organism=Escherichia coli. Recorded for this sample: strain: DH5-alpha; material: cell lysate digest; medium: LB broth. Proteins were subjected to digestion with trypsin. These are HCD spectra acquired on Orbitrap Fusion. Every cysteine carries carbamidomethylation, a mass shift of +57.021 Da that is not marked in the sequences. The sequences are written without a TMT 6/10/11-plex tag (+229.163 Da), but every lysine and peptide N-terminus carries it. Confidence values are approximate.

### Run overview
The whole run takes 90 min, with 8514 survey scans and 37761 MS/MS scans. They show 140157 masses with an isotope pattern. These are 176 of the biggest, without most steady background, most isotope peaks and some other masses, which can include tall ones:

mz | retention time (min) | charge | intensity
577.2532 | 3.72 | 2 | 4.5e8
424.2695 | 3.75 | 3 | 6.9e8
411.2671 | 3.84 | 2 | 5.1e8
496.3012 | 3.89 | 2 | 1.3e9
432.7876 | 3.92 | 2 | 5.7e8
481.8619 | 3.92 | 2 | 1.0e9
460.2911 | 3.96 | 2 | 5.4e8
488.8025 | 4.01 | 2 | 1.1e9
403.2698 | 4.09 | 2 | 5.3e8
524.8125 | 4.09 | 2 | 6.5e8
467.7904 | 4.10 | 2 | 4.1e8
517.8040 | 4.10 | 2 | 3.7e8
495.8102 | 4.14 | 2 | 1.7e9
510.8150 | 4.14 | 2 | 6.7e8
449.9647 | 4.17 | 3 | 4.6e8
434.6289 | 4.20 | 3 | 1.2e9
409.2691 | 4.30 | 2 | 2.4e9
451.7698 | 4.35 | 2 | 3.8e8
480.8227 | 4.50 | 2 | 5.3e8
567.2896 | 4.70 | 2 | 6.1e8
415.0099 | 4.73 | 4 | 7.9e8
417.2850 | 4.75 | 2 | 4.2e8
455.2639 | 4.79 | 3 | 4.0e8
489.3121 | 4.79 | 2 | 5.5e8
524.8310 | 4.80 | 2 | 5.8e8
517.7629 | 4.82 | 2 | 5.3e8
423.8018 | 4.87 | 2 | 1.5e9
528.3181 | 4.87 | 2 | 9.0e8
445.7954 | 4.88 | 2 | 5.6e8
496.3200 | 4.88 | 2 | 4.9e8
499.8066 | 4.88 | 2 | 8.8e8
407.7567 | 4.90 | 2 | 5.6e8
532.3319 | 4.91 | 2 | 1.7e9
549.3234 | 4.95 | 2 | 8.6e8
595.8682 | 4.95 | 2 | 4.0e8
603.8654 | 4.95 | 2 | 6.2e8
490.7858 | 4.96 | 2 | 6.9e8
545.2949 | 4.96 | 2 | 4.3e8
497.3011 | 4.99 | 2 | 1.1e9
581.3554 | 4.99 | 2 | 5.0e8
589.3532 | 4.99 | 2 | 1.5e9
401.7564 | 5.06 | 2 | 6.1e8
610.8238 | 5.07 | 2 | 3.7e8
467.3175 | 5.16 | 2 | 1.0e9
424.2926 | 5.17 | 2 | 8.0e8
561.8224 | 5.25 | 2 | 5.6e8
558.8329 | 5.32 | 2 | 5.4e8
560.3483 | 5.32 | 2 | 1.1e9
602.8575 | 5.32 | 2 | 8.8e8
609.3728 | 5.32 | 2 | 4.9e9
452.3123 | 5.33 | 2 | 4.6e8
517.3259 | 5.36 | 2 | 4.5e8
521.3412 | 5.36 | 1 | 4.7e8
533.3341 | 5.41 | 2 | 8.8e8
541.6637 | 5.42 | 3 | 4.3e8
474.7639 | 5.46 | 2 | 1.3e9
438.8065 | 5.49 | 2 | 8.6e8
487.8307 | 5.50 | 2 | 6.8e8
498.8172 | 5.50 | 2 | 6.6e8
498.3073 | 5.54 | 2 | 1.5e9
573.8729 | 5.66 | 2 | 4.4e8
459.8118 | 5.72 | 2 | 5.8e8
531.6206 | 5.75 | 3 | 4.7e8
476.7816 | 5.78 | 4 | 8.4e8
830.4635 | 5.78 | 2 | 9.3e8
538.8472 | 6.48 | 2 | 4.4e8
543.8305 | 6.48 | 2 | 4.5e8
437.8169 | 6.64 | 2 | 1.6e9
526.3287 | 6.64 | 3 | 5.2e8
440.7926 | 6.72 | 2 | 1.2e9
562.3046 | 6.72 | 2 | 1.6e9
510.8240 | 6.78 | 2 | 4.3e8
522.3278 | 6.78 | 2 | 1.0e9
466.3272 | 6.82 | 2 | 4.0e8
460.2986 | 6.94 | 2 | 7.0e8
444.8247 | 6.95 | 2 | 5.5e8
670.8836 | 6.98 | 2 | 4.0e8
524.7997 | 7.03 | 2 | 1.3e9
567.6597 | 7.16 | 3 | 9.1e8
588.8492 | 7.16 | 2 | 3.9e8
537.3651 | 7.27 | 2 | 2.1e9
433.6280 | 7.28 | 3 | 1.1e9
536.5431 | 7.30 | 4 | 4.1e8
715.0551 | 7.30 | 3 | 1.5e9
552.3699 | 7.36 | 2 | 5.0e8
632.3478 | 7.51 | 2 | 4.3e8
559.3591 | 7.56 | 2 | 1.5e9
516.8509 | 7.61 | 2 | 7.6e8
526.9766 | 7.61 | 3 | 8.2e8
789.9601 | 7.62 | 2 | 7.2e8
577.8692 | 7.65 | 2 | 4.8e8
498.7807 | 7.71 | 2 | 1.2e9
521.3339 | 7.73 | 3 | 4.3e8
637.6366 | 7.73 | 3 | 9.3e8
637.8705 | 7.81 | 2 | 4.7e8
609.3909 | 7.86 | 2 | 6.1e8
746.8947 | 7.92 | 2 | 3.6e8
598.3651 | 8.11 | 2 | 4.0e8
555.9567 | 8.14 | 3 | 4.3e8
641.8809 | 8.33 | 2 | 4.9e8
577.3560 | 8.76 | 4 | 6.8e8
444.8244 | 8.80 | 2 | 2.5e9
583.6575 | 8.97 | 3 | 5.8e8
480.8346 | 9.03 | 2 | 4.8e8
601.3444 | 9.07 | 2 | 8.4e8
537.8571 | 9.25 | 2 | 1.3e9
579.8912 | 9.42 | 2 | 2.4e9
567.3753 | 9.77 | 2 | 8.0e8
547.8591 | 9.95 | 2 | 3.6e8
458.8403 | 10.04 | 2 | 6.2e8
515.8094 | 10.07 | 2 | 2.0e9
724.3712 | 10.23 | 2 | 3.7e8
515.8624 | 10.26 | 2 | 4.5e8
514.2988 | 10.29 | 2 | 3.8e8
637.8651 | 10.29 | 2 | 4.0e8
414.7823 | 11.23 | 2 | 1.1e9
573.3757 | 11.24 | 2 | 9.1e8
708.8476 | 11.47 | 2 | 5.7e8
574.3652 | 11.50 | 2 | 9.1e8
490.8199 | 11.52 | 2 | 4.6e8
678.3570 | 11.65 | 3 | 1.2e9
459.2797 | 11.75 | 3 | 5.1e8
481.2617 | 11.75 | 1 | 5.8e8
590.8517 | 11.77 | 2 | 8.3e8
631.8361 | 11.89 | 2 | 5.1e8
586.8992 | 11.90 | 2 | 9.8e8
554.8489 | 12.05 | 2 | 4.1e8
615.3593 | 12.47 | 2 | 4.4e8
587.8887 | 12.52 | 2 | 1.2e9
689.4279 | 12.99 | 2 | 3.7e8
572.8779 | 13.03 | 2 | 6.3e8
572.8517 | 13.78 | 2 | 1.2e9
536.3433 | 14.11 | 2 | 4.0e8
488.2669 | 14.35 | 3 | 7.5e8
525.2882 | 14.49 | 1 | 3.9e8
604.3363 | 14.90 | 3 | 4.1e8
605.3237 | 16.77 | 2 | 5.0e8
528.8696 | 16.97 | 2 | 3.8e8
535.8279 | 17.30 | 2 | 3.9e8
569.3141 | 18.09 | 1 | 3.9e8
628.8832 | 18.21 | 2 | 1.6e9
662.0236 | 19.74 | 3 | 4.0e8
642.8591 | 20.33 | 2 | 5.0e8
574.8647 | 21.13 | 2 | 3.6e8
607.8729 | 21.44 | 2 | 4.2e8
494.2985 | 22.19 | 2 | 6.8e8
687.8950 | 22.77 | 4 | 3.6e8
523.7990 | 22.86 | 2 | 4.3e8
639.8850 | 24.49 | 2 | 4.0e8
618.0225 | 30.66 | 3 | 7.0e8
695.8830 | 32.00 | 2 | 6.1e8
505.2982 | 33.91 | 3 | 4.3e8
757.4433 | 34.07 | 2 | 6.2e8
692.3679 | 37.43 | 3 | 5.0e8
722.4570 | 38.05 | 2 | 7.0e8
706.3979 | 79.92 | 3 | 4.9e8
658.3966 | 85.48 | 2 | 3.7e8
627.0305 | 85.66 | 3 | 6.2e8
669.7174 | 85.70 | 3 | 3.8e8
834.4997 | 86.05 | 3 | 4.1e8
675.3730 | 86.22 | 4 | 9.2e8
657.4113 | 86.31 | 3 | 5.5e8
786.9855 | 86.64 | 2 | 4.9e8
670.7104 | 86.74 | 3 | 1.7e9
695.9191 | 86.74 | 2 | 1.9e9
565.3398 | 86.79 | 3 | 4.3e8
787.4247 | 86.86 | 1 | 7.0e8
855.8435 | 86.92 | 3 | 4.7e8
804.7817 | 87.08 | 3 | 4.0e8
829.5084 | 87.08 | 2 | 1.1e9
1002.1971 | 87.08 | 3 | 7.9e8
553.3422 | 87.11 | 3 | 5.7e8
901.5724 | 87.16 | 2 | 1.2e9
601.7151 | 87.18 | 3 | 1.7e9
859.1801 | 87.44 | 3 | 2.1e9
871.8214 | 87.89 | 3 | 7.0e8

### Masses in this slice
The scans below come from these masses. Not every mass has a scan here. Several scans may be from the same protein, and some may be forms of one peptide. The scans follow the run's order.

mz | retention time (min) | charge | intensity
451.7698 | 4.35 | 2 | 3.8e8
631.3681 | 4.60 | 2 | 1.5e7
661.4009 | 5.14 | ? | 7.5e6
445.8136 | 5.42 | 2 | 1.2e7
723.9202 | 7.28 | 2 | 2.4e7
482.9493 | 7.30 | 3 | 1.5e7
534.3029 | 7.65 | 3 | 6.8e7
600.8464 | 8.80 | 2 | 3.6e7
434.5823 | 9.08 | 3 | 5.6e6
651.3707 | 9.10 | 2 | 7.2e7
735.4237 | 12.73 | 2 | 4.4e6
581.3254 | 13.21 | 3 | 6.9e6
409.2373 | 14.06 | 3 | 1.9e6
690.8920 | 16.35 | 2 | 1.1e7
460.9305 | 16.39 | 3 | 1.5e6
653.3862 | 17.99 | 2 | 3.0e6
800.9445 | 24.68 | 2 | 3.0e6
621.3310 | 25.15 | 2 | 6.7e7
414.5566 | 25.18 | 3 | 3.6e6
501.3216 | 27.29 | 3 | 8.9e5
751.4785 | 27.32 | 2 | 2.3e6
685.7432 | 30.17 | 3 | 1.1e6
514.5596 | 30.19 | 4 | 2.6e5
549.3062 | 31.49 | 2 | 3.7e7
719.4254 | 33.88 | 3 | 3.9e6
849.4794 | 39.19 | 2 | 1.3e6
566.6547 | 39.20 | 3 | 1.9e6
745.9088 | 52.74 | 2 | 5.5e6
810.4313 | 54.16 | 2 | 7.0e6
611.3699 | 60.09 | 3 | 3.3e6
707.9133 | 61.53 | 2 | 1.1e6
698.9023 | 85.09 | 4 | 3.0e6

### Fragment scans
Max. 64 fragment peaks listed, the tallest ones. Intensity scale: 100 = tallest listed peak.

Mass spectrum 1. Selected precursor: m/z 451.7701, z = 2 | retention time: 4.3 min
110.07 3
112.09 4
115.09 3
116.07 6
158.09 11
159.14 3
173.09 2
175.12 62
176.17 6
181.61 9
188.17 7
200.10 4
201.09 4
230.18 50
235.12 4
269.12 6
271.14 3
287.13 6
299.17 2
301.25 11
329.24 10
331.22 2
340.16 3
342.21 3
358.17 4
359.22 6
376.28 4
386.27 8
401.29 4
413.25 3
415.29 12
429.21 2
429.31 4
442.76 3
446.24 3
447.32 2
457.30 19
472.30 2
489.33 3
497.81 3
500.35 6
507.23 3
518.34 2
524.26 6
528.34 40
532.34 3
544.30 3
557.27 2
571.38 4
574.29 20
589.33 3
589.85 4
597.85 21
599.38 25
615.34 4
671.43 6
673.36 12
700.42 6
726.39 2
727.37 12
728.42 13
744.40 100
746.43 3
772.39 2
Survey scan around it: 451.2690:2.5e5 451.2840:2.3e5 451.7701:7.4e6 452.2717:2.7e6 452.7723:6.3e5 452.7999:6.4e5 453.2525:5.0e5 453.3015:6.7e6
Call: VGAAAER
Confidence: good, 95%
From: PEP-dependent dihydroxyacetone kinase, dihydroxyacetone-binding subunit DhaK (dhaK, P76015)
Annotation: y(1) 175.12, y(4) 446.24, y(6) 574.29, b(1) 329.24, b(2) 386.27, b(3) 457.30, b(4) 528.34, b(5) 599.38, b(6) 728.42, y(1)-NH3 158.09, y(2)-NH3 287.13, y(3)-NH3 358.17, y(4)-NH3 429.21, y(6)-NH3 557.27, a(1) 301.25, a(3) 429.31, a(4) 500.35, a(5) 571.38, a(6) 700.42, p-H2O++ 442.76, int. GAA 200.10, imm R-NH3 112.09

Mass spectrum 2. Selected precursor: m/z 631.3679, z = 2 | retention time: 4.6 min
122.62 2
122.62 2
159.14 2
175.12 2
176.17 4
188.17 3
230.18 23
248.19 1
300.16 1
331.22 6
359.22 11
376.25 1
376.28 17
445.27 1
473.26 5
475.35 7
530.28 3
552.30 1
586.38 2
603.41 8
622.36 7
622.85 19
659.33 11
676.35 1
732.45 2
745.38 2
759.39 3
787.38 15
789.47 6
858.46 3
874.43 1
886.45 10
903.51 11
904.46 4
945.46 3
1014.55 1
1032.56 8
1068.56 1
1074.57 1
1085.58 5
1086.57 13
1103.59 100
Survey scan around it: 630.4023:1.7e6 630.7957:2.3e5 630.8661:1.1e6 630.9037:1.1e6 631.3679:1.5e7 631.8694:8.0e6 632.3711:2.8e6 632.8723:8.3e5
Call: ENGEQVK
Confidence: firm, 99%
From: Integration host factor subunit alpha (ihfA, P0A6X9)
Annotation: y(1) 376.28, y(2) 475.35, y(3) 603.41, y(4) 732.45, y(5) 789.47, y(6) 903.51, b(1) 359.22, b(2) 473.26, b(3) 530.28, b(4) 659.33, b(5) 787.38, b(6) 886.45, y(3)-NH3 586.38, a(1) 331.22, a(2) 445.27, a(5) 759.39, a(6) 858.46, p-H2O++ 622.36, p-NH3++ 622.85

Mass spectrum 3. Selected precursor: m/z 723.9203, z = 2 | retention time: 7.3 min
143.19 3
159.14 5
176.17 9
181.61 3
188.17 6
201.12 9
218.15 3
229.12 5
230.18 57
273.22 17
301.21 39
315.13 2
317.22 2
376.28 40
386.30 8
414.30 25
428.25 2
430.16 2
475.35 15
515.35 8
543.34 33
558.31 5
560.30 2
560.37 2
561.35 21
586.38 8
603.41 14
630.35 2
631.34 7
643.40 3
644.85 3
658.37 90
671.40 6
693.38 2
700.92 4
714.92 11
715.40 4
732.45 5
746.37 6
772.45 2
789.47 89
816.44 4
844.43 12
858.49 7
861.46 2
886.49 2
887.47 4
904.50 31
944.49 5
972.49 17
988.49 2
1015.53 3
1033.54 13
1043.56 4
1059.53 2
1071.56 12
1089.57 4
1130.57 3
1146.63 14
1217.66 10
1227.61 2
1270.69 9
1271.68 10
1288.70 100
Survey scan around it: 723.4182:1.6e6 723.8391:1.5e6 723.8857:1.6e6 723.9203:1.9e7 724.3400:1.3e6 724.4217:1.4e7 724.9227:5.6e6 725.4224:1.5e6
Relative to scan 2, the neutral mass is about 185.10 Da heavier. Recurring here: that scan's y(1), y(2), y(3), y(4) and y(5). Shifted by that mass: that scan's b(2) to 658.37 (b(4) here), b(4) to 844.43 (b(6) here), b(5) to 972.49 (b(7) here), b(6) to 1071.56 (b(8) here).
Call: ALEN(deam)GEQVK
Confidence: firm, 99%
From: Integration host factor subunit alpha (ihfA, P0A6X9)
Annotation: y(1) 376.28, y(2) 475.35, y(3) 603.41, y(4) 732.45, y(5) 789.47, y(6) 904.50, y(7) 1033.54, y(8) 1146.63, b(1) 301.21, b(2) 414.30, b(3) 543.34, b(4) 658.37, b(6) 844.43, b(7) 972.49, b(8) 1071.56, y(3)-NH3 586.38, y(5)-NH3 772.45, y(6)-H2O 886.49, y(6)-NH3 887.47, y(7)-H2O 1015.53, a(1) 273.22, a(2) 386.30, a(3) 515.35, a(6) 816.44, a(7) 944.49, a(8) 1043.56, p-H2O++ 714.92, p-NH3++ 715.40, int. GEQ 315.13, int. N(deam)GEQ 430.16

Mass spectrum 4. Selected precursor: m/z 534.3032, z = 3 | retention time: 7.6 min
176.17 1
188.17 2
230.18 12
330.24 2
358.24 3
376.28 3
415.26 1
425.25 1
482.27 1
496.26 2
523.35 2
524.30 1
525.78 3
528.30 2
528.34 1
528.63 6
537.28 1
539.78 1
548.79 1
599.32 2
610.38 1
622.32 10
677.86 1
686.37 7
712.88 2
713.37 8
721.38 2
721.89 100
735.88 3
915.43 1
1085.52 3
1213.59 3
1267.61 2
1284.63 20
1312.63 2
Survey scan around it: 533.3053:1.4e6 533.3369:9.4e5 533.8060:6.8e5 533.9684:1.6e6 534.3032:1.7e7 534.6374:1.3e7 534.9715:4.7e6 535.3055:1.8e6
Call: unknown

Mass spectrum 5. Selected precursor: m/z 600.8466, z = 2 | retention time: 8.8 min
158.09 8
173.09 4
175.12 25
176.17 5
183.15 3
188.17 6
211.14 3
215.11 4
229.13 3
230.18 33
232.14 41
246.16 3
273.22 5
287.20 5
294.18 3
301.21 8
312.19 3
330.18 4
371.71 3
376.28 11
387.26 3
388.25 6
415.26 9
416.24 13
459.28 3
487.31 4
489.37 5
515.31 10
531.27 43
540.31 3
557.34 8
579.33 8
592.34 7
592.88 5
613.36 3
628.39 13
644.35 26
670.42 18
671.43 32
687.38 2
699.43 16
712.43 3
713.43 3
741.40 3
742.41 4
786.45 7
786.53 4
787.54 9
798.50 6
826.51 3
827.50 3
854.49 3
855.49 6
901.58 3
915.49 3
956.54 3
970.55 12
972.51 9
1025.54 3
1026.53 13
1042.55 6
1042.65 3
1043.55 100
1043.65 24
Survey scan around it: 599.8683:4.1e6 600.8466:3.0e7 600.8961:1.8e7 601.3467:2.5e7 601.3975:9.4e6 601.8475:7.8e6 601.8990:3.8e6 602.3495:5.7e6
Call: GEDIPITAR
Confidence: firm, 99%
From: Integration host factor subunit alpha (ihfA, P0A6X9)
Annotation: y(1) 175.12, y(2) 246.16, y(5) 557.34, y(6) 670.42, b(2) 416.24, b(3) 531.27, b(4) 644.35, b(5) 741.40, b(6) 854.49, y(1)-NH3 158.09, y(2)-NH3 229.13, y(3)-NH3 330.18, y(5)-NH3 540.31, a(2) 388.25, p-NH3++ 592.34, int. PIT-H2O 294.18, int. PIT 312.19

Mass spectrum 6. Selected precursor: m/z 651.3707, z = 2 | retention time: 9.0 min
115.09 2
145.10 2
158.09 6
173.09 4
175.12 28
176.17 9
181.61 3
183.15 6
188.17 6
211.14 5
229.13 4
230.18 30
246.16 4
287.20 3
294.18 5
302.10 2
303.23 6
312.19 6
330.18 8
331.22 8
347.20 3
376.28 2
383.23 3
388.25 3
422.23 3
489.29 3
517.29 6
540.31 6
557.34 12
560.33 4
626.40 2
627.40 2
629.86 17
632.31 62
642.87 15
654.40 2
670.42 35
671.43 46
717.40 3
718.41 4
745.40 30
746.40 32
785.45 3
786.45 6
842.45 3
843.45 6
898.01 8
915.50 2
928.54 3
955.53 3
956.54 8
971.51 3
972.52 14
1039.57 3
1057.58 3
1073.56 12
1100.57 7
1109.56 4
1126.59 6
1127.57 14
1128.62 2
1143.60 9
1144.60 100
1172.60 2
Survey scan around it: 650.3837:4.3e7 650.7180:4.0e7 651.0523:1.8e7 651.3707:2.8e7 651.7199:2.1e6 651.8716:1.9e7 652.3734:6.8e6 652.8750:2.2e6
Against scan 5, this peptide measures about 101.05 Da heavier. Recurring here: that scan's y(1), y(2), y(5) and y(6). Moved by the same mass: that scan's b(2) to 517.29 (b(3) here), b(3) to 632.31 (b(4) here), b(4) to 745.40 (b(5) here), b(5) to 842.45 (b(6) here), b(6) to 955.53 (b(7) here).
Call: TGEDIPITAR
Confidence: firm, 99%
From: Integration host factor subunit alpha (ihfA, P0A6X9)
Annotation: y(1) 175.12, y(2) 246.16, y(3) 347.20, y(5) 557.34, y(6) 670.42, y(7) 785.45, y(9) 971.51, b(1) 331.22, b(2) 388.25, b(3) 517.29, b(4) 632.31, b(5) 745.40, b(6) 842.45, b(7) 955.53, y(1)-NH3 158.09, y(2)-NH3 229.13, y(3)-NH3 330.18, y(5)-NH3 540.31, a(3) 489.29, a(5) 717.40, p-NH3++ 642.87, int. PIT-H2O 294.18, int. GED 302.10, int. PIT 312.19, int. PITA 383.23

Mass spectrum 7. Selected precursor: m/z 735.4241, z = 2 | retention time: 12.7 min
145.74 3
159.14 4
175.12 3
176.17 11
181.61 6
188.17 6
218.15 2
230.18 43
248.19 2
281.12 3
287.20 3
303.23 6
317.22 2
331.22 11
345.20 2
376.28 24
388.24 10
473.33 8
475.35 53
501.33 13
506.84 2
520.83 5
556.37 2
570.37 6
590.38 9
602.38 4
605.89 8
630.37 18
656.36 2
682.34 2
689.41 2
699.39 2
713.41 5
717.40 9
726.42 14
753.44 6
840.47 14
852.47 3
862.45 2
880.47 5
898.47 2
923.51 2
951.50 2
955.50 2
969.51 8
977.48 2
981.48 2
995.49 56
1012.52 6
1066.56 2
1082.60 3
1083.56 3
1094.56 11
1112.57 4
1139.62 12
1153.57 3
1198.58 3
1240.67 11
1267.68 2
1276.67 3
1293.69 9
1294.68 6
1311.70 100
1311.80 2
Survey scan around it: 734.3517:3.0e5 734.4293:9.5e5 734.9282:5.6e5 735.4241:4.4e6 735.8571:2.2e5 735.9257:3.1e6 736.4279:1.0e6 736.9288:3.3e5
Call: TGLESYDVK
Confidence: firm, 99%
From: Protein GnsB (gnsB, P77695) (or a close relative)
Annotation: y(1) 376.28, y(2) 475.35, y(3) 590.38, y(4) 753.44, y(5) 840.47, y(6) 969.51, y(7) 1082.60, y(8) 1139.62, b(1) 331.22, b(2) 388.24, b(3) 501.33, b(4) 630.37, b(5) 717.40, b(6) 880.47, b(7) 995.49, b(8) 1094.56, y(6)-H2O 951.50, b(5)-H2O 699.39, b(6)-H2O 862.45, b(7)-H2O 977.48, a(1) 303.23, a(3) 473.33, a(4) 602.38, a(5) 689.41, a(6) 852.47, a(8) 1066.56, p-H2O++ 726.42

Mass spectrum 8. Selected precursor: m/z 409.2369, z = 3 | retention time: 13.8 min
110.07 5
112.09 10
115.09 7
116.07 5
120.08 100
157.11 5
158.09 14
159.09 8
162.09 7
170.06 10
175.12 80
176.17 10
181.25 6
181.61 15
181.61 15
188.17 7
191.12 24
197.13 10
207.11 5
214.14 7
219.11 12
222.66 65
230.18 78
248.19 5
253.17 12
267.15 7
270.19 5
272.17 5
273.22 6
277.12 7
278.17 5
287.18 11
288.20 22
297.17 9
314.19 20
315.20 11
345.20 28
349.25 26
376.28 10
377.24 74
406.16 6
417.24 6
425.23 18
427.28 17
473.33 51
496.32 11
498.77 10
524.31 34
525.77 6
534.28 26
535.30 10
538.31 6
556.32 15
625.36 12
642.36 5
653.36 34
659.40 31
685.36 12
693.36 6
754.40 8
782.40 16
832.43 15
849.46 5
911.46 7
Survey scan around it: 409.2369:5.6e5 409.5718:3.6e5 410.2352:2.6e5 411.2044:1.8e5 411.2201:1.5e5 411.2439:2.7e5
Call: FFEEIRR
Confidence: firm, 99%
From: Integration host factor subunit alpha (ihfA, P0A6X9)
Annotation: y(1) 175.12, y(3)++ 222.66, y(4)++ 287.18, y(6) 849.46, y(6)++ 425.23, b(3) 653.36, b(4) 782.40, y(1)-H2O 157.11, y(1)-NH3 158.09, y(2)-NH3 314.19, y(3)-NH3 427.28, y(3)-NH3++ 214.14, y(4)-NH3 556.32, y(4)-H2O++ 278.17, y(5)-NH3 685.36, y(6)-NH3 832.43, a(3) 625.36, a(4) 754.40, int. IR 270.19, int. FE 277.12, int. FEE 406.16, imm R-NH3 112.09, imm F 120.08

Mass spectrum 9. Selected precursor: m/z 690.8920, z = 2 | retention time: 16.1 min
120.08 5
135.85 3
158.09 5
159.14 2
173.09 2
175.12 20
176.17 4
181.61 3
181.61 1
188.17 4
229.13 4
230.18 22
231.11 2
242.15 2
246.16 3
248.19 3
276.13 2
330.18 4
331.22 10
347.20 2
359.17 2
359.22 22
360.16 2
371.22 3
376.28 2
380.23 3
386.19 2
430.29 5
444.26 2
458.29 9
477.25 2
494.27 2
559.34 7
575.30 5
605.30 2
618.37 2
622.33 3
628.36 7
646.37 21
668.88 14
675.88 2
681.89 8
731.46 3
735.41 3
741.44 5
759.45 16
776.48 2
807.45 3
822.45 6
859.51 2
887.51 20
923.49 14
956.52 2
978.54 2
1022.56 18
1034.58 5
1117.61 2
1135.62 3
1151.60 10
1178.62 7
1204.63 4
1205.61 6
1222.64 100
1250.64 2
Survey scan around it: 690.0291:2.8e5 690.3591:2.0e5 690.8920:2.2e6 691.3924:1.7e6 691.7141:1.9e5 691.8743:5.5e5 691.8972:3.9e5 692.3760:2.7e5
Call: EVTSIQFTAR
Confidence: firm, 99%
From: Protein GnsB (gnsB, P77695)
Annotation: y(1) 175.12, y(2) 246.16, y(3) 347.20, y(4) 494.27, y(5) 622.33, y(6) 735.41, y(7) 822.45, y(8) 923.49, y(9) 1022.56, b(1) 359.22, b(2) 458.29, b(3) 559.34, b(4) 646.37, b(5) 759.45, b(6) 887.51, b(7) 1034.58, b(8) 1135.62, y(1)-NH3 158.09, y(2)-NH3 229.13, y(3)-NH3 330.18, y(4)-NH3 477.25, y(5)-NH3 605.30, b(4)-H2O 628.36, b(5)-H2O 741.44, b(8)-H2O 1117.61, a(1) 331.22, a(2) 430.29, a(6) 859.51, p-H2O++ 681.89, int. TA 173.09, int. IQ 242.15, int. QF 276.13, imm F 120.08

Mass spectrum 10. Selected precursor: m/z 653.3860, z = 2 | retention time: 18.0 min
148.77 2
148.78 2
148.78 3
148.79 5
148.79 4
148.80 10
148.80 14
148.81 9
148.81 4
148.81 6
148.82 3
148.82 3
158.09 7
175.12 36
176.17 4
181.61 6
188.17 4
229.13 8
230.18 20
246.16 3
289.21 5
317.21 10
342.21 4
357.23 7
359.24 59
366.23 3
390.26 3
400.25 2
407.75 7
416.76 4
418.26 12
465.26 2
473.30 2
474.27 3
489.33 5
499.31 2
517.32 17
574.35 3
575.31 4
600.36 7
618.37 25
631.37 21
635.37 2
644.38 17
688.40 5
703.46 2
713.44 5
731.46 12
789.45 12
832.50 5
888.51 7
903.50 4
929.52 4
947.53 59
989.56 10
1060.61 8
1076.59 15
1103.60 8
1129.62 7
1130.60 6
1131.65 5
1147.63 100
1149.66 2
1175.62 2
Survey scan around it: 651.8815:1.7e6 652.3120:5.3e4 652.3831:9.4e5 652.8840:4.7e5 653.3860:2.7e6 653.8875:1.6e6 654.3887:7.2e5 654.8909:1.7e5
Call: STVTITDLAR
Confidence: firm, 99%
From: Histidinol-phosphate aminotransferase (hisC, Q9S5G6)
Annotation: y(1) 175.12, y(2) 246.16, y(3) 359.24, y(4) 474.27, y(5) 575.31, y(6) 688.40, y(7) 789.45, y(8) 888.51, y(9) 989.56, b(1) 317.21, b(2) 418.26, b(3) 517.32, b(4) 618.37, b(5) 731.46, b(6) 832.50, b(7) 947.53, b(8) 1060.61, b(9) 1131.65, y(1)-NH3 158.09, y(2)-NH3 229.13, y(3)-NH3 342.21, b(2)-H2O 400.25, b(3)-H2O 499.31, b(4)-H2O 600.36, b(5)-H2O 713.44, b(7)-H2O 929.52, a(1) 289.21, a(2) 390.26, a(3) 489.33, a(5) 703.46, p-H2O++ 644.38

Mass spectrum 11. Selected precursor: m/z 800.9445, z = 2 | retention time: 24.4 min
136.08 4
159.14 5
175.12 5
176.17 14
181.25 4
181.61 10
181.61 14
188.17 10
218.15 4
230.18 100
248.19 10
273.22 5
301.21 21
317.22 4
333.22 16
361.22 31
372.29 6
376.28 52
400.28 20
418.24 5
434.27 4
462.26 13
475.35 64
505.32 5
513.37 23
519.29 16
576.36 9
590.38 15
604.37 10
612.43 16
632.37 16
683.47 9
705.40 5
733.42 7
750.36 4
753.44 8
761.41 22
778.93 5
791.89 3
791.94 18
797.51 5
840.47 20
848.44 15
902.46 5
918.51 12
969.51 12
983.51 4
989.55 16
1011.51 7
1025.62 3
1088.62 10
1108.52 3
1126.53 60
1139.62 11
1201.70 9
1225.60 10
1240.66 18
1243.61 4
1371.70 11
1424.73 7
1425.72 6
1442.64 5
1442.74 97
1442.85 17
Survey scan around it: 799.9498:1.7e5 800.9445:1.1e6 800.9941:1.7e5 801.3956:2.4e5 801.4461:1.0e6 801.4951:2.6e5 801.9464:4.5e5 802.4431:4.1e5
Relative to scan 7, the neutral mass is about 131.04 Da heavier. Recurring here: scan 7's y(1), y(2), y(3), y(4), y(5), y(6) and y(8). Moved by the same mass: scan 7's b(1) to 462.26 (b(2) here), b(2) to 519.29 (b(3) here), b(3) to 632.37 (b(4) here), b(4) to 761.41 (b(5) here), b(5) to 848.44 (b(6) here).
Call: MTGLESYDVK
Confidence: firm, 99%
From: Protein GnsB (gnsB, P77695) (or a close relative)
Annotation: y(1) 376.28, y(2) 475.35, y(3) 590.38, y(4) 753.44, y(5) 840.47, y(6) 969.51, y(8) 1139.62, y(9) 1240.66, b(1) 361.22, b(2) 462.26, b(3) 519.29, b(4) 632.37, b(5) 761.41, b(6) 848.44, b(7) 1011.51, b(8) 1126.53, b(9) 1225.60, b(8)-H2O 1108.52, a(1) 333.22, a(2) 434.27, a(4) 604.37, a(5) 733.42, a(7) 983.51, p-H2O++ 791.94, imm Y 136.08

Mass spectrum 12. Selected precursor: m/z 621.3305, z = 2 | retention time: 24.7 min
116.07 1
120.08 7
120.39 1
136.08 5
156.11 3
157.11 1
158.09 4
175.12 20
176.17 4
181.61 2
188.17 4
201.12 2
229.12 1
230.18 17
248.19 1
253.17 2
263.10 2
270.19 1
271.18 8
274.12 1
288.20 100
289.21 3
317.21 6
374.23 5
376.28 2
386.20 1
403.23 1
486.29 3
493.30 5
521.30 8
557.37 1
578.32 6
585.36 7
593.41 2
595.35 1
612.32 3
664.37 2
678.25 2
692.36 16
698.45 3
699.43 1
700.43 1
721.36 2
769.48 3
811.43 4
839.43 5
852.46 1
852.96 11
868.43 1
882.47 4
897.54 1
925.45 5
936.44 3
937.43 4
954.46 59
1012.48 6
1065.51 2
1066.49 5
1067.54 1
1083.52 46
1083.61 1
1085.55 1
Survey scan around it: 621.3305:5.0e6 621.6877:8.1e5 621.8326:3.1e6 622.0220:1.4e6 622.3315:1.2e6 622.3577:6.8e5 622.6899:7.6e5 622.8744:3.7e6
Call: SGFGNFDLR
Confidence: firm, 99%
From: Integration host factor subunit alpha (ihfA, P0A6X9)
Annotation: y(1) 175.12, y(2) 288.20, y(3) 403.23, y(6) 721.36, y(7) 868.43, y(8) 925.45, b(1) 317.21, b(2) 374.23, b(3) 521.30, b(4) 578.32, b(5) 692.36, b(6) 839.43, b(7) 954.46, b(8) 1067.54, y(1)-H2O 157.11, y(1)-NH3 158.09, y(2)-H2O 270.19, y(2)-NH3 271.18, y(3)-NH3 386.20, b(7)-H2O 936.44, b(7)-NH3 937.43, a(3) 493.30, a(5) 664.37, a(6) 811.43, p-H2O++ 612.32, int. DL-CO 201.12, int. DL 229.12, int. FD 263.10, imm F 120.08

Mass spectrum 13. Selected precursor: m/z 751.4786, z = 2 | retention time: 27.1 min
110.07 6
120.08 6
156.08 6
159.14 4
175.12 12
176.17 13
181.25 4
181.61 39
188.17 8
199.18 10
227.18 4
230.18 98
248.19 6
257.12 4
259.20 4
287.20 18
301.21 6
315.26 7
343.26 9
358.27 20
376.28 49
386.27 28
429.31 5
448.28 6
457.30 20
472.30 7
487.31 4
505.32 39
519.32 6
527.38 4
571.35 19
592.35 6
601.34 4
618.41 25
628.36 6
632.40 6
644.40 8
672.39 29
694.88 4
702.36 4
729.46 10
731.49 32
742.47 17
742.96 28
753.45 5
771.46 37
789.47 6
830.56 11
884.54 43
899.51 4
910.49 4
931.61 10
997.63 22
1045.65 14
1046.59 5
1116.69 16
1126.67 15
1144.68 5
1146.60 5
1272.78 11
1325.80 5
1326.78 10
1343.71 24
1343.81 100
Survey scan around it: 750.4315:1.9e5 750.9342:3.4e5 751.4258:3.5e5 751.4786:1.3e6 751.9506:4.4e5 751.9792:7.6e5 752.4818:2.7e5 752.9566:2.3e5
Call: GVANTVLIEK
Confidence: firm, 99%
From: PEP-dependent dihydroxyacetone kinase, dihydroxyacetone-binding subunit DhaK (dhaK, P76015)
Annotation: y(1) 376.28, y(2) 505.32, y(3) 618.41, y(4) 731.49, y(5) 830.56, y(6) 931.61, y(7) 1045.65, y(8) 1116.69, b(1) 287.20, b(2) 386.27, b(3) 457.30, b(4) 571.35, b(5) 672.39, b(6) 771.46, b(7) 884.54, b(8) 997.63, b(9) 1126.67, y(2)-H2O 487.31, b(6)-H2O 753.45, a(1) 259.20, a(2) 358.27, a(3) 429.31, a(5) 644.40, p-H2O++ 742.47, p-NH3++ 742.96, int. LI-CO 199.18, int. LI 227.18

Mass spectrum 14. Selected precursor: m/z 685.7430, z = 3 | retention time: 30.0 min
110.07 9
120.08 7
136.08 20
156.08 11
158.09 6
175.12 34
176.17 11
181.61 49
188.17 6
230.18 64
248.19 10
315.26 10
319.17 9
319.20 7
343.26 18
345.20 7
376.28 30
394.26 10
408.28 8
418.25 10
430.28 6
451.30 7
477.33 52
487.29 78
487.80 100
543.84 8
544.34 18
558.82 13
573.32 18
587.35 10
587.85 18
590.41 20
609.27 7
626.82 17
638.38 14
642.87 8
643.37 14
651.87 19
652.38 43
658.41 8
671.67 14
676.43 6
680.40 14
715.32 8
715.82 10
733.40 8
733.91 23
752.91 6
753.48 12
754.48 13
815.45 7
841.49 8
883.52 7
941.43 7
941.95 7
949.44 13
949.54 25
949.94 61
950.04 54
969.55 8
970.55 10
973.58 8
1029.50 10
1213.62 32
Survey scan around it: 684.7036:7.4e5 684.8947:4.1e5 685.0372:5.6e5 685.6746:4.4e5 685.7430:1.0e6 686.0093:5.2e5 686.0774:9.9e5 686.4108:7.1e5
Call: KAEADISEYITK
Confidence: firm, 99%
From: Protein GnsB (gnsB, P77695)
Annotation: y(1) 376.28, y(2) 477.33, y(3) 590.41, y(4) 753.48, y(6) 969.55, b(3)++ 394.26, b(5) 973.58, b(5)++ 487.29, b(6)++ 543.84, b(7)++ 587.35, b(8)++ 651.87, b(9)++ 733.40, b(8)-H2O++ 642.87, b(8)-NH3++ 643.37, imm Y 136.08, y(6) isotope 970.55

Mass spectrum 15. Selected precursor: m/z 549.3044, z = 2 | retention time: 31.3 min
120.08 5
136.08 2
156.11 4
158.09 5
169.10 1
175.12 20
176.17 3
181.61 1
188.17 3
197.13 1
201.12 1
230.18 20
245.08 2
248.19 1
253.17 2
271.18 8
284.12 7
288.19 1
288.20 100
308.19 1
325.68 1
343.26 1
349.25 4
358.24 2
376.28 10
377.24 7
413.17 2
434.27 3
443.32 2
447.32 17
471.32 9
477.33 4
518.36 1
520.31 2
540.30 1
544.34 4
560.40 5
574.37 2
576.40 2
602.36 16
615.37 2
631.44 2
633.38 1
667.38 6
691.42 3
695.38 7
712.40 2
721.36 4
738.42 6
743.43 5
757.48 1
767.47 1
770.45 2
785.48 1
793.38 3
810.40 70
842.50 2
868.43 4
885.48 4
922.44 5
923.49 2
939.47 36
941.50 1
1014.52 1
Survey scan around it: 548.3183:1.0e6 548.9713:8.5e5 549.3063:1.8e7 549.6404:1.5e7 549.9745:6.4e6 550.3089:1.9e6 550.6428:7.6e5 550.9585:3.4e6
Against scan 12, this peptide measures about 144.05 Da lighter. The peaks in common include that scan's y(1), y(2) and y(6). Moved by the same mass: that scan's b(3) to 377.24 (b(1) here), b(4) to 434.27 (b(2) here), b(6) to 695.38 (b(4) here), b(7) to 810.40 (b(5) here), b(8) to 923.49 (b(6) here).
Call: FGNFDLR
Confidence: good, 90%
From: Integration host factor subunit alpha (ihfA, P0A6X9)
Annotation: y(1) 175.12, y(2) 288.20, y(6) 721.36, b(1) 377.24, b(2) 434.27, b(4) 695.38, b(5) 810.40, b(6) 923.49, y(1)-NH3 158.09, y(2)-NH3 271.18, b(5)-NH3 793.38, a(1) 349.25, a(3) 520.31, a(4) 667.38, p-H2O++ 540.30, imm F 120.08

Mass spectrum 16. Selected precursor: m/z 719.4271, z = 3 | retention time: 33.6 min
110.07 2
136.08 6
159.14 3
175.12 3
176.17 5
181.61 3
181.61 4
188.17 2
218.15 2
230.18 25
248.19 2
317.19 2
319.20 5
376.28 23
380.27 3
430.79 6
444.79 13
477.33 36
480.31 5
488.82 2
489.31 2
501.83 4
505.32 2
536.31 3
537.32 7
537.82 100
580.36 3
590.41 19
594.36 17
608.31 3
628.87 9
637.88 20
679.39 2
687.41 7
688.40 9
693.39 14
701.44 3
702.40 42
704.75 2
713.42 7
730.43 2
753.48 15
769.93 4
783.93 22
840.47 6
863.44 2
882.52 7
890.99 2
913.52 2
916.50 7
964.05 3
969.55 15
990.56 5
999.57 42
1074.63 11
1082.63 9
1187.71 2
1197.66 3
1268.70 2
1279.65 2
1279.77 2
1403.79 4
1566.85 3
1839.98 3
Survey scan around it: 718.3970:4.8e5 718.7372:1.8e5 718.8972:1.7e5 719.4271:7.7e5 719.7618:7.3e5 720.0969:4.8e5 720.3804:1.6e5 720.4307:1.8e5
Relative to scan 14, the neutral mass is about 101.05 Da heavier. The peaks in common include that scan's y(1), y(2), y(3), y(4) and y(6). Moved by the same mass, divided by the ion's charge: that scan's b(3)++ to 444.79 (b(4)++ here), b(5) to 1074.63 (b(6) here), b(5)++ to 537.82 (b(6)++ here), b(6)++ to 594.36 (b(7)++ here), b(7)++ to 637.88 (b(8)++ here).
Call: TKAEADISEYITK
Confidence: firm, 99%
From: Protein GnsB (gnsB, P77695)
Annotation: y(1) 376.28, y(2) 477.33, y(3) 590.41, y(4) 753.48, y(5) 882.52, y(6) 969.55, y(7) 1082.63, y(8) 1197.66, y(9) 1268.70, y(12)++ 913.52, b(3)++ 380.27, b(4)++ 444.79, b(5)++ 480.31, b(6) 1074.63, b(6)++ 537.82, b(7) 1187.71, b(7)++ 594.36, b(8)++ 637.88, b(9) 1403.79, b(9)++ 702.40, b(10) 1566.85, b(10)++ 783.93, b(11)++ 840.47, b(12)++ 890.99, b(8)-H2O++ 628.87, b(9)-H2O++ 693.39, p-H2O+++ 713.42, imm Y 136.08

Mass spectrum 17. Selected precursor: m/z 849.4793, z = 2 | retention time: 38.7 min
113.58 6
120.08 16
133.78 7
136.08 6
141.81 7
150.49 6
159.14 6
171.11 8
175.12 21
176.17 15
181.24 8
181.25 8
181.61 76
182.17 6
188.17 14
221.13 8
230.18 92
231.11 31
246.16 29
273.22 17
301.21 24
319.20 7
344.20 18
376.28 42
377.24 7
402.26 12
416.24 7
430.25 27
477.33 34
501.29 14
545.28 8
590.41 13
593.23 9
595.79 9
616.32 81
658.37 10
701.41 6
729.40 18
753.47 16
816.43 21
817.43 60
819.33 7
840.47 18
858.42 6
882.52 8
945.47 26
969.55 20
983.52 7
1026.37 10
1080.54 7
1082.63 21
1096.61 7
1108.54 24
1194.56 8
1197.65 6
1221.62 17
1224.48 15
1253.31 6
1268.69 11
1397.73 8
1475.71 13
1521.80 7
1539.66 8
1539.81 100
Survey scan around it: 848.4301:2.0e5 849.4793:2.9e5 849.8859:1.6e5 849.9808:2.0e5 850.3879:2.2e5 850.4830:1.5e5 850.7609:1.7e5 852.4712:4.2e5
Relative to scan 14, the neutral mass is about 357.26 Da lighter. Shared peaks include scan 14's y(1), y(2), y(3), y(4) and y(6). Shifted by that mass: scan 14's b(5) to 616.32 (b(4) here).
Call: AEADISEYITK
Confidence: firm, 99%
From: Protein GnsB (gnsB, P77695)
Annotation: y(1) 376.28, y(2) 477.33, y(3) 590.41, y(4) 753.47, y(5) 882.52, y(6) 969.55, y(7) 1082.63, y(8) 1197.65, y(9) 1268.69, y(10) 1397.73, b(1) 301.21, b(2) 430.25, b(3) 501.29, b(4) 616.32, b(5) 729.40, b(6) 816.43, b(7) 945.47, b(8) 1108.54, b(9) 1221.62, a(1) 273.22, a(2) 402.26, a(5) 701.41, a(8) 1080.54, p-H2O++ 840.47, imm Y 136.08

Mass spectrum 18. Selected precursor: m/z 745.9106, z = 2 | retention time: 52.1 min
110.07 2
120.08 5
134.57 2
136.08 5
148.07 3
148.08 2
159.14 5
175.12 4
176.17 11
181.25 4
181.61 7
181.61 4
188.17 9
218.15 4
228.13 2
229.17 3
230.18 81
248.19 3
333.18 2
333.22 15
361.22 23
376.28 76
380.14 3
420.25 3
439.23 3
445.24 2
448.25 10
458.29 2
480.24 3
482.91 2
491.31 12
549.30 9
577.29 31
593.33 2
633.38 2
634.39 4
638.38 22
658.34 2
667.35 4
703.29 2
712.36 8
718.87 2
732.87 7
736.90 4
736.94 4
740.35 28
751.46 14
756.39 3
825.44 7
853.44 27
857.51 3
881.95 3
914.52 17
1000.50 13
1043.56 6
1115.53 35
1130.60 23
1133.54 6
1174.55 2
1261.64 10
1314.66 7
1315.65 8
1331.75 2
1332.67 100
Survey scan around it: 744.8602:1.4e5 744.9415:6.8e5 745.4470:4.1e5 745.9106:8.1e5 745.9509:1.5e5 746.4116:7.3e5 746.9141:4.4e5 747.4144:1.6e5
Call: MSEYLFDK
Confidence: firm, 99%
From: Integration host factor subunit alpha (ihfA, P0A6X9)
Annotation: y(1) 376.28, y(2) 491.31, y(3) 638.38, y(4) 751.46, y(5) 914.52, y(6) 1043.56, y(7) 1130.60, b(1) 361.22, b(2) 448.25, b(3) 577.29, b(4) 740.35, b(5) 853.44, b(6) 1000.50, b(7) 1115.53, a(1) 333.22, a(2) 420.25, a(3) 549.30, a(4) 712.36, a(5) 825.44, p-H2O++ 736.90, int. SEY 380.14, imm F 120.08, imm Y 136.08

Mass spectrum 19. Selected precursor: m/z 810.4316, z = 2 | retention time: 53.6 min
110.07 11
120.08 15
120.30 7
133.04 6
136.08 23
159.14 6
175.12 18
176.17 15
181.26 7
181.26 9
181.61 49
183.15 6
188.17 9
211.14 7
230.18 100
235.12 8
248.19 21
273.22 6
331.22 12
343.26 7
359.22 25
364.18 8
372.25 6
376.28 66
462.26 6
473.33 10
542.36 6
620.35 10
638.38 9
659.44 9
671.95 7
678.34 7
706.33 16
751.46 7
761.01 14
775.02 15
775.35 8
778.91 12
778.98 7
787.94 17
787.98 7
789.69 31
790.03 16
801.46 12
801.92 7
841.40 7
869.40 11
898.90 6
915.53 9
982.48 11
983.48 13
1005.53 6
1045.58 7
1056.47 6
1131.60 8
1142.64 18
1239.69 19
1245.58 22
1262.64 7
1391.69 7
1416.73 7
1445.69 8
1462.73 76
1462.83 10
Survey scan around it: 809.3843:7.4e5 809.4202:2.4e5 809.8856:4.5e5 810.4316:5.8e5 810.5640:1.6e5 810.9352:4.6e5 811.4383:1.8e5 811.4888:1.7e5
Relative to scan 18, this peptide measures about 129.04 Da heavier. Recurring here: scan 18's y(1), y(3) and y(4). Shifted by that mass: scan 18's b(3) to 706.33 (b(4) here), b(4) to 869.40 (b(5) here), b(5) to 982.48 (b(6) here).
Call: EMSEYLFDK
Confidence: firm, 98%
From: Integration host factor subunit alpha (ihfA, P0A6X9)
Annotation: y(1) 376.28, y(3) 638.38, y(4) 751.46, b(1) 359.22, b(4) 706.33, b(5) 869.40, b(6) 982.48, a(1) 331.22, a(2) 462.26, a(4) 678.34, a(5) 841.40, p-NH3++ 801.92, imm F 120.08, imm Y 136.08, b(6) isotope 983.48

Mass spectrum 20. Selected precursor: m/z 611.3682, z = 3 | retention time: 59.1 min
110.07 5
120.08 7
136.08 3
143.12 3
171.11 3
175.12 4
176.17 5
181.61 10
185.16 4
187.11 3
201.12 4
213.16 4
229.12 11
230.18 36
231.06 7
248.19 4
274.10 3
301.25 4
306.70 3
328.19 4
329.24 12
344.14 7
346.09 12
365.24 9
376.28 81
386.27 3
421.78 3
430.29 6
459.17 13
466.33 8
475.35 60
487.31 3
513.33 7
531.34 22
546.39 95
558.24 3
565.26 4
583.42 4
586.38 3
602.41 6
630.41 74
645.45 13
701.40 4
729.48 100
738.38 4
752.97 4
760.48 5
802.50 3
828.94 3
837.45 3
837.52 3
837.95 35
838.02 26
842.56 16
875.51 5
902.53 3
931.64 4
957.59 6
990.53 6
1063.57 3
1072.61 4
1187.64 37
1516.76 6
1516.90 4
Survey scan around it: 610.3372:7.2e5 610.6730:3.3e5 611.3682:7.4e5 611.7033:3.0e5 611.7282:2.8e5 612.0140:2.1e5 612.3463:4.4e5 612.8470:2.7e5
Call: VTTVVIDDDVAVK
Confidence: firm, 99%
From: PEP-dependent dihydroxyacetone kinase, dihydroxyacetone-binding subunit DhaK (dhaK, P76015)
Annotation: y(1) 376.28, y(2) 475.35, y(3) 546.39, y(4) 645.45, y(5) 760.48, y(6) 875.51, y(7) 990.53, b(1) 329.24, b(2) 430.29, b(3) 531.34, b(4) 630.41, b(5) 729.48, b(6) 842.56, b(7) 957.59, b(8) 1072.61, b(9) 1187.64, b(3)-H2O 513.33, a(1) 301.25, a(4) 602.41, int. VA-CO 143.12, int. VA 171.11, int. VI-CO 185.16, int. TV 201.12, int. VI 213.16, int. ID 229.12, int. DD 231.06, int. VID 328.19

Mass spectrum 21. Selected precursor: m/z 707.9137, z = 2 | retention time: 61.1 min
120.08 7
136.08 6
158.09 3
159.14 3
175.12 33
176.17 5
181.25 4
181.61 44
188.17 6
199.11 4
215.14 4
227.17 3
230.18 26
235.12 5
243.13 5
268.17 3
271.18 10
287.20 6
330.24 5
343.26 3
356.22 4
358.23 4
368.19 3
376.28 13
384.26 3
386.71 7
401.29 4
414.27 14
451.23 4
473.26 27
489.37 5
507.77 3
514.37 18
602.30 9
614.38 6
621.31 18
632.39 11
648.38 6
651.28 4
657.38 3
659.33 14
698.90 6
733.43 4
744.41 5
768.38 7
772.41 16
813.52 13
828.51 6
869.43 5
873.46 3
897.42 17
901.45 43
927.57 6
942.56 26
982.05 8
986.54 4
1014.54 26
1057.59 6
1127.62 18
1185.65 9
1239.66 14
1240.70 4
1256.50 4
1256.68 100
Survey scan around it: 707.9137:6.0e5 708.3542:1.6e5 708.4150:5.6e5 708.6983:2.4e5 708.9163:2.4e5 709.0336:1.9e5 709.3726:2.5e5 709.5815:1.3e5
Call: GADEGIELLIR
Confidence: firm, 99%
From: Histidinol-phosphate aminotransferase (hisC, Q9S5G6)
Annotation: y(1) 175.12, y(3) 401.29, y(4) 514.37, y(7) 813.52, y(8) 942.56, y(9) 1057.59, b(2) 358.23, b(3) 473.26, b(4) 602.30, b(5) 659.33, b(6) 772.41, b(7) 901.45, b(8) 1014.54, b(9) 1127.62, b(10) 1240.70, y(1)-NH3 158.09, y(2)-NH3 271.18, y(3)-NH3 384.26, a(2) 330.24, a(6) 744.41, a(7) 873.46, a(8) 986.54, p-H2O++ 698.90, int. IE-CO 215.14, int. LL 227.17, int. IE 243.13, int. IEL 356.22

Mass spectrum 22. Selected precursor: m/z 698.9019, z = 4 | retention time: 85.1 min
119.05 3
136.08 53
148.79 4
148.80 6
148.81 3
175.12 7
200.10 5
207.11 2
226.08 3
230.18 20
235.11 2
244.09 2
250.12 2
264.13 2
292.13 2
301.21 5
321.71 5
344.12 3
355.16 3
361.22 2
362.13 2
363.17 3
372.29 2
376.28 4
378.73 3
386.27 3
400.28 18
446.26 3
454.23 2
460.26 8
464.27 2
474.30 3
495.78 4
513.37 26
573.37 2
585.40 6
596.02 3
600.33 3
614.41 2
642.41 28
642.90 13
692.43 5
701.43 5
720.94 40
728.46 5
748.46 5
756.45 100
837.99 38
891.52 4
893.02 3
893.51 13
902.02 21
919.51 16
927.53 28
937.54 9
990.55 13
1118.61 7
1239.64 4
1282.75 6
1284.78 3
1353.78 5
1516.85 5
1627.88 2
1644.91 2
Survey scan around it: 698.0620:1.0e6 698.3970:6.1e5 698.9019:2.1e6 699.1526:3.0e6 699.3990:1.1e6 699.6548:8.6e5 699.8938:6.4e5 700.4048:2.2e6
Call: AVIENYAQYAGVKPEQVLVSR
Confidence: firm, 99%
From: Histidinol-phosphate aminotransferase (hisC, Q9S5G6)
Annotation: y(1) 175.12, y(3) 361.22, y(4) 474.30, y(5) 573.37, y(6) 701.43, y(8) 927.53, y(8)++ 464.27, y(9) 1284.78, y(9)++ 642.90, y(10)++ 692.43, y(11)++ 720.94, y(13)++ 837.99, y(14)++ 902.02, y(15)++ 937.54, b(2) 400.28, b(3) 513.37, b(4) 642.41, b(5) 756.45, b(6) 919.51, b(7) 990.55, b(8) 1118.61, y(14)-H2O++ 893.02, y(14)-NH3++ 893.51, a(2) 372.29, a(4) 614.41, a(5) 728.46, a(6) 891.52, int. AQ 200.10, int. YA-CO 207.11, int. EN-H2O 226.08, int. YA 235.11, int. EN 244.09, int. QY-CO 264.13, int. QY 292.13, int. PEQ 355.16, int. YAQ 363.17, int. PEQV 454.23, int. AGVK 585.40, imm Y 136.08

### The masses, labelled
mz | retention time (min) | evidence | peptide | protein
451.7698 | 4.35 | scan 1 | VGAAAER | dhaK
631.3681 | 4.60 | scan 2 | ENGEQVK | ihfA
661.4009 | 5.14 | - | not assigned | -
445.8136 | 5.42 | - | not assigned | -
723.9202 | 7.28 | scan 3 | ALEN(deam)GEQVK | ihfA
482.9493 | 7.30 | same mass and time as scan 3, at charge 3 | ALEN(deam)GEQVK | ihfA
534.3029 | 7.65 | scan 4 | not assigned | -
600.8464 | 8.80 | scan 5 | GEDIPITAR | ihfA
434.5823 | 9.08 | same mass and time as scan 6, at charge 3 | TGEDIPITAR | ihfA
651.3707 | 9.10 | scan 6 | TGEDIPITAR | ihfA
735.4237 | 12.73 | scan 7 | TGLESYDVK | gnsB (or a close relative)
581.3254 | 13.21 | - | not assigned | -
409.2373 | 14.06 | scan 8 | FFEEIRR | ihfA
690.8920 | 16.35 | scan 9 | EVTSIQFTAR | gnsB
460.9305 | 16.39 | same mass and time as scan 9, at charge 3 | EVTSIQFTAR | gnsB
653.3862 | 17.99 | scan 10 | STVTITDLAR | hisC
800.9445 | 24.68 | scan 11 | MTGLESYDVK | gnsB (or a close relative)
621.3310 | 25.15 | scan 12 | SGFGNFDLR | ihfA
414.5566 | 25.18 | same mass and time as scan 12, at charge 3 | SGFGNFDLR | ihfA
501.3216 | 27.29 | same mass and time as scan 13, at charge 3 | GVANTVLIEK | dhaK
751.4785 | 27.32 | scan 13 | GVANTVLIEK | dhaK
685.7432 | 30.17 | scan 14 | KAEADISEYITK | gnsB
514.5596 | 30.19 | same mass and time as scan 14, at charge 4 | KAEADISEYITK | gnsB
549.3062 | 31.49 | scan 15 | FGNFDLR | ihfA
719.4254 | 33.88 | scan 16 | TKAEADISEYITK | gnsB
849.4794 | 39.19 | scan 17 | AEADISEYITK | gnsB
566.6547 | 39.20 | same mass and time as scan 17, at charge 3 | AEADISEYITK | gnsB
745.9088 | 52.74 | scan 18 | MSEYLFDK | ihfA
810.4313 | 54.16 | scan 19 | EMSEYLFDK | ihfA
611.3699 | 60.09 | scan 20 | VTTVVIDDDVAVK | dhaK
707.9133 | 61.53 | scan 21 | GADEGIELLIR | hisC
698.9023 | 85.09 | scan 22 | AVIENYAQYAGVKPEQVLVSR | hisC

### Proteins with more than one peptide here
- Scans 1, 13 and 20: 3 peptides of PEP-dependent dihydroxyacetone kinase, dihydroxyacetone-binding subunit DhaK (dhaK, P76015). These scans cover residues 127-139, 149-158 and 160-166 of its 356 residues.
- Scans 2, 3, 5, 6, 8, 12, 15, 18 and 19: 9 peptides of Integration host factor subunit alpha (ihfA, P0A6X9). These scans cover residues 7-15, 30-45, 47-55 and 67-76 of its 99 residues.
- Scans 7, 9, 11, 14, 16 and 17: 6 peptides of Protein GnsB (gnsB, P77695). These scans cover residues 8-20, 32-41 and 44-53 of its 57 residues. 2 of the peptides could also come from a close relative.
- Scans 10, 21 and 22: 3 peptides of Histidinol-phosphate aminotransferase (hisC, Q9S5G6). These scans cover residues 2-11 and 62-93 of its 356 residues.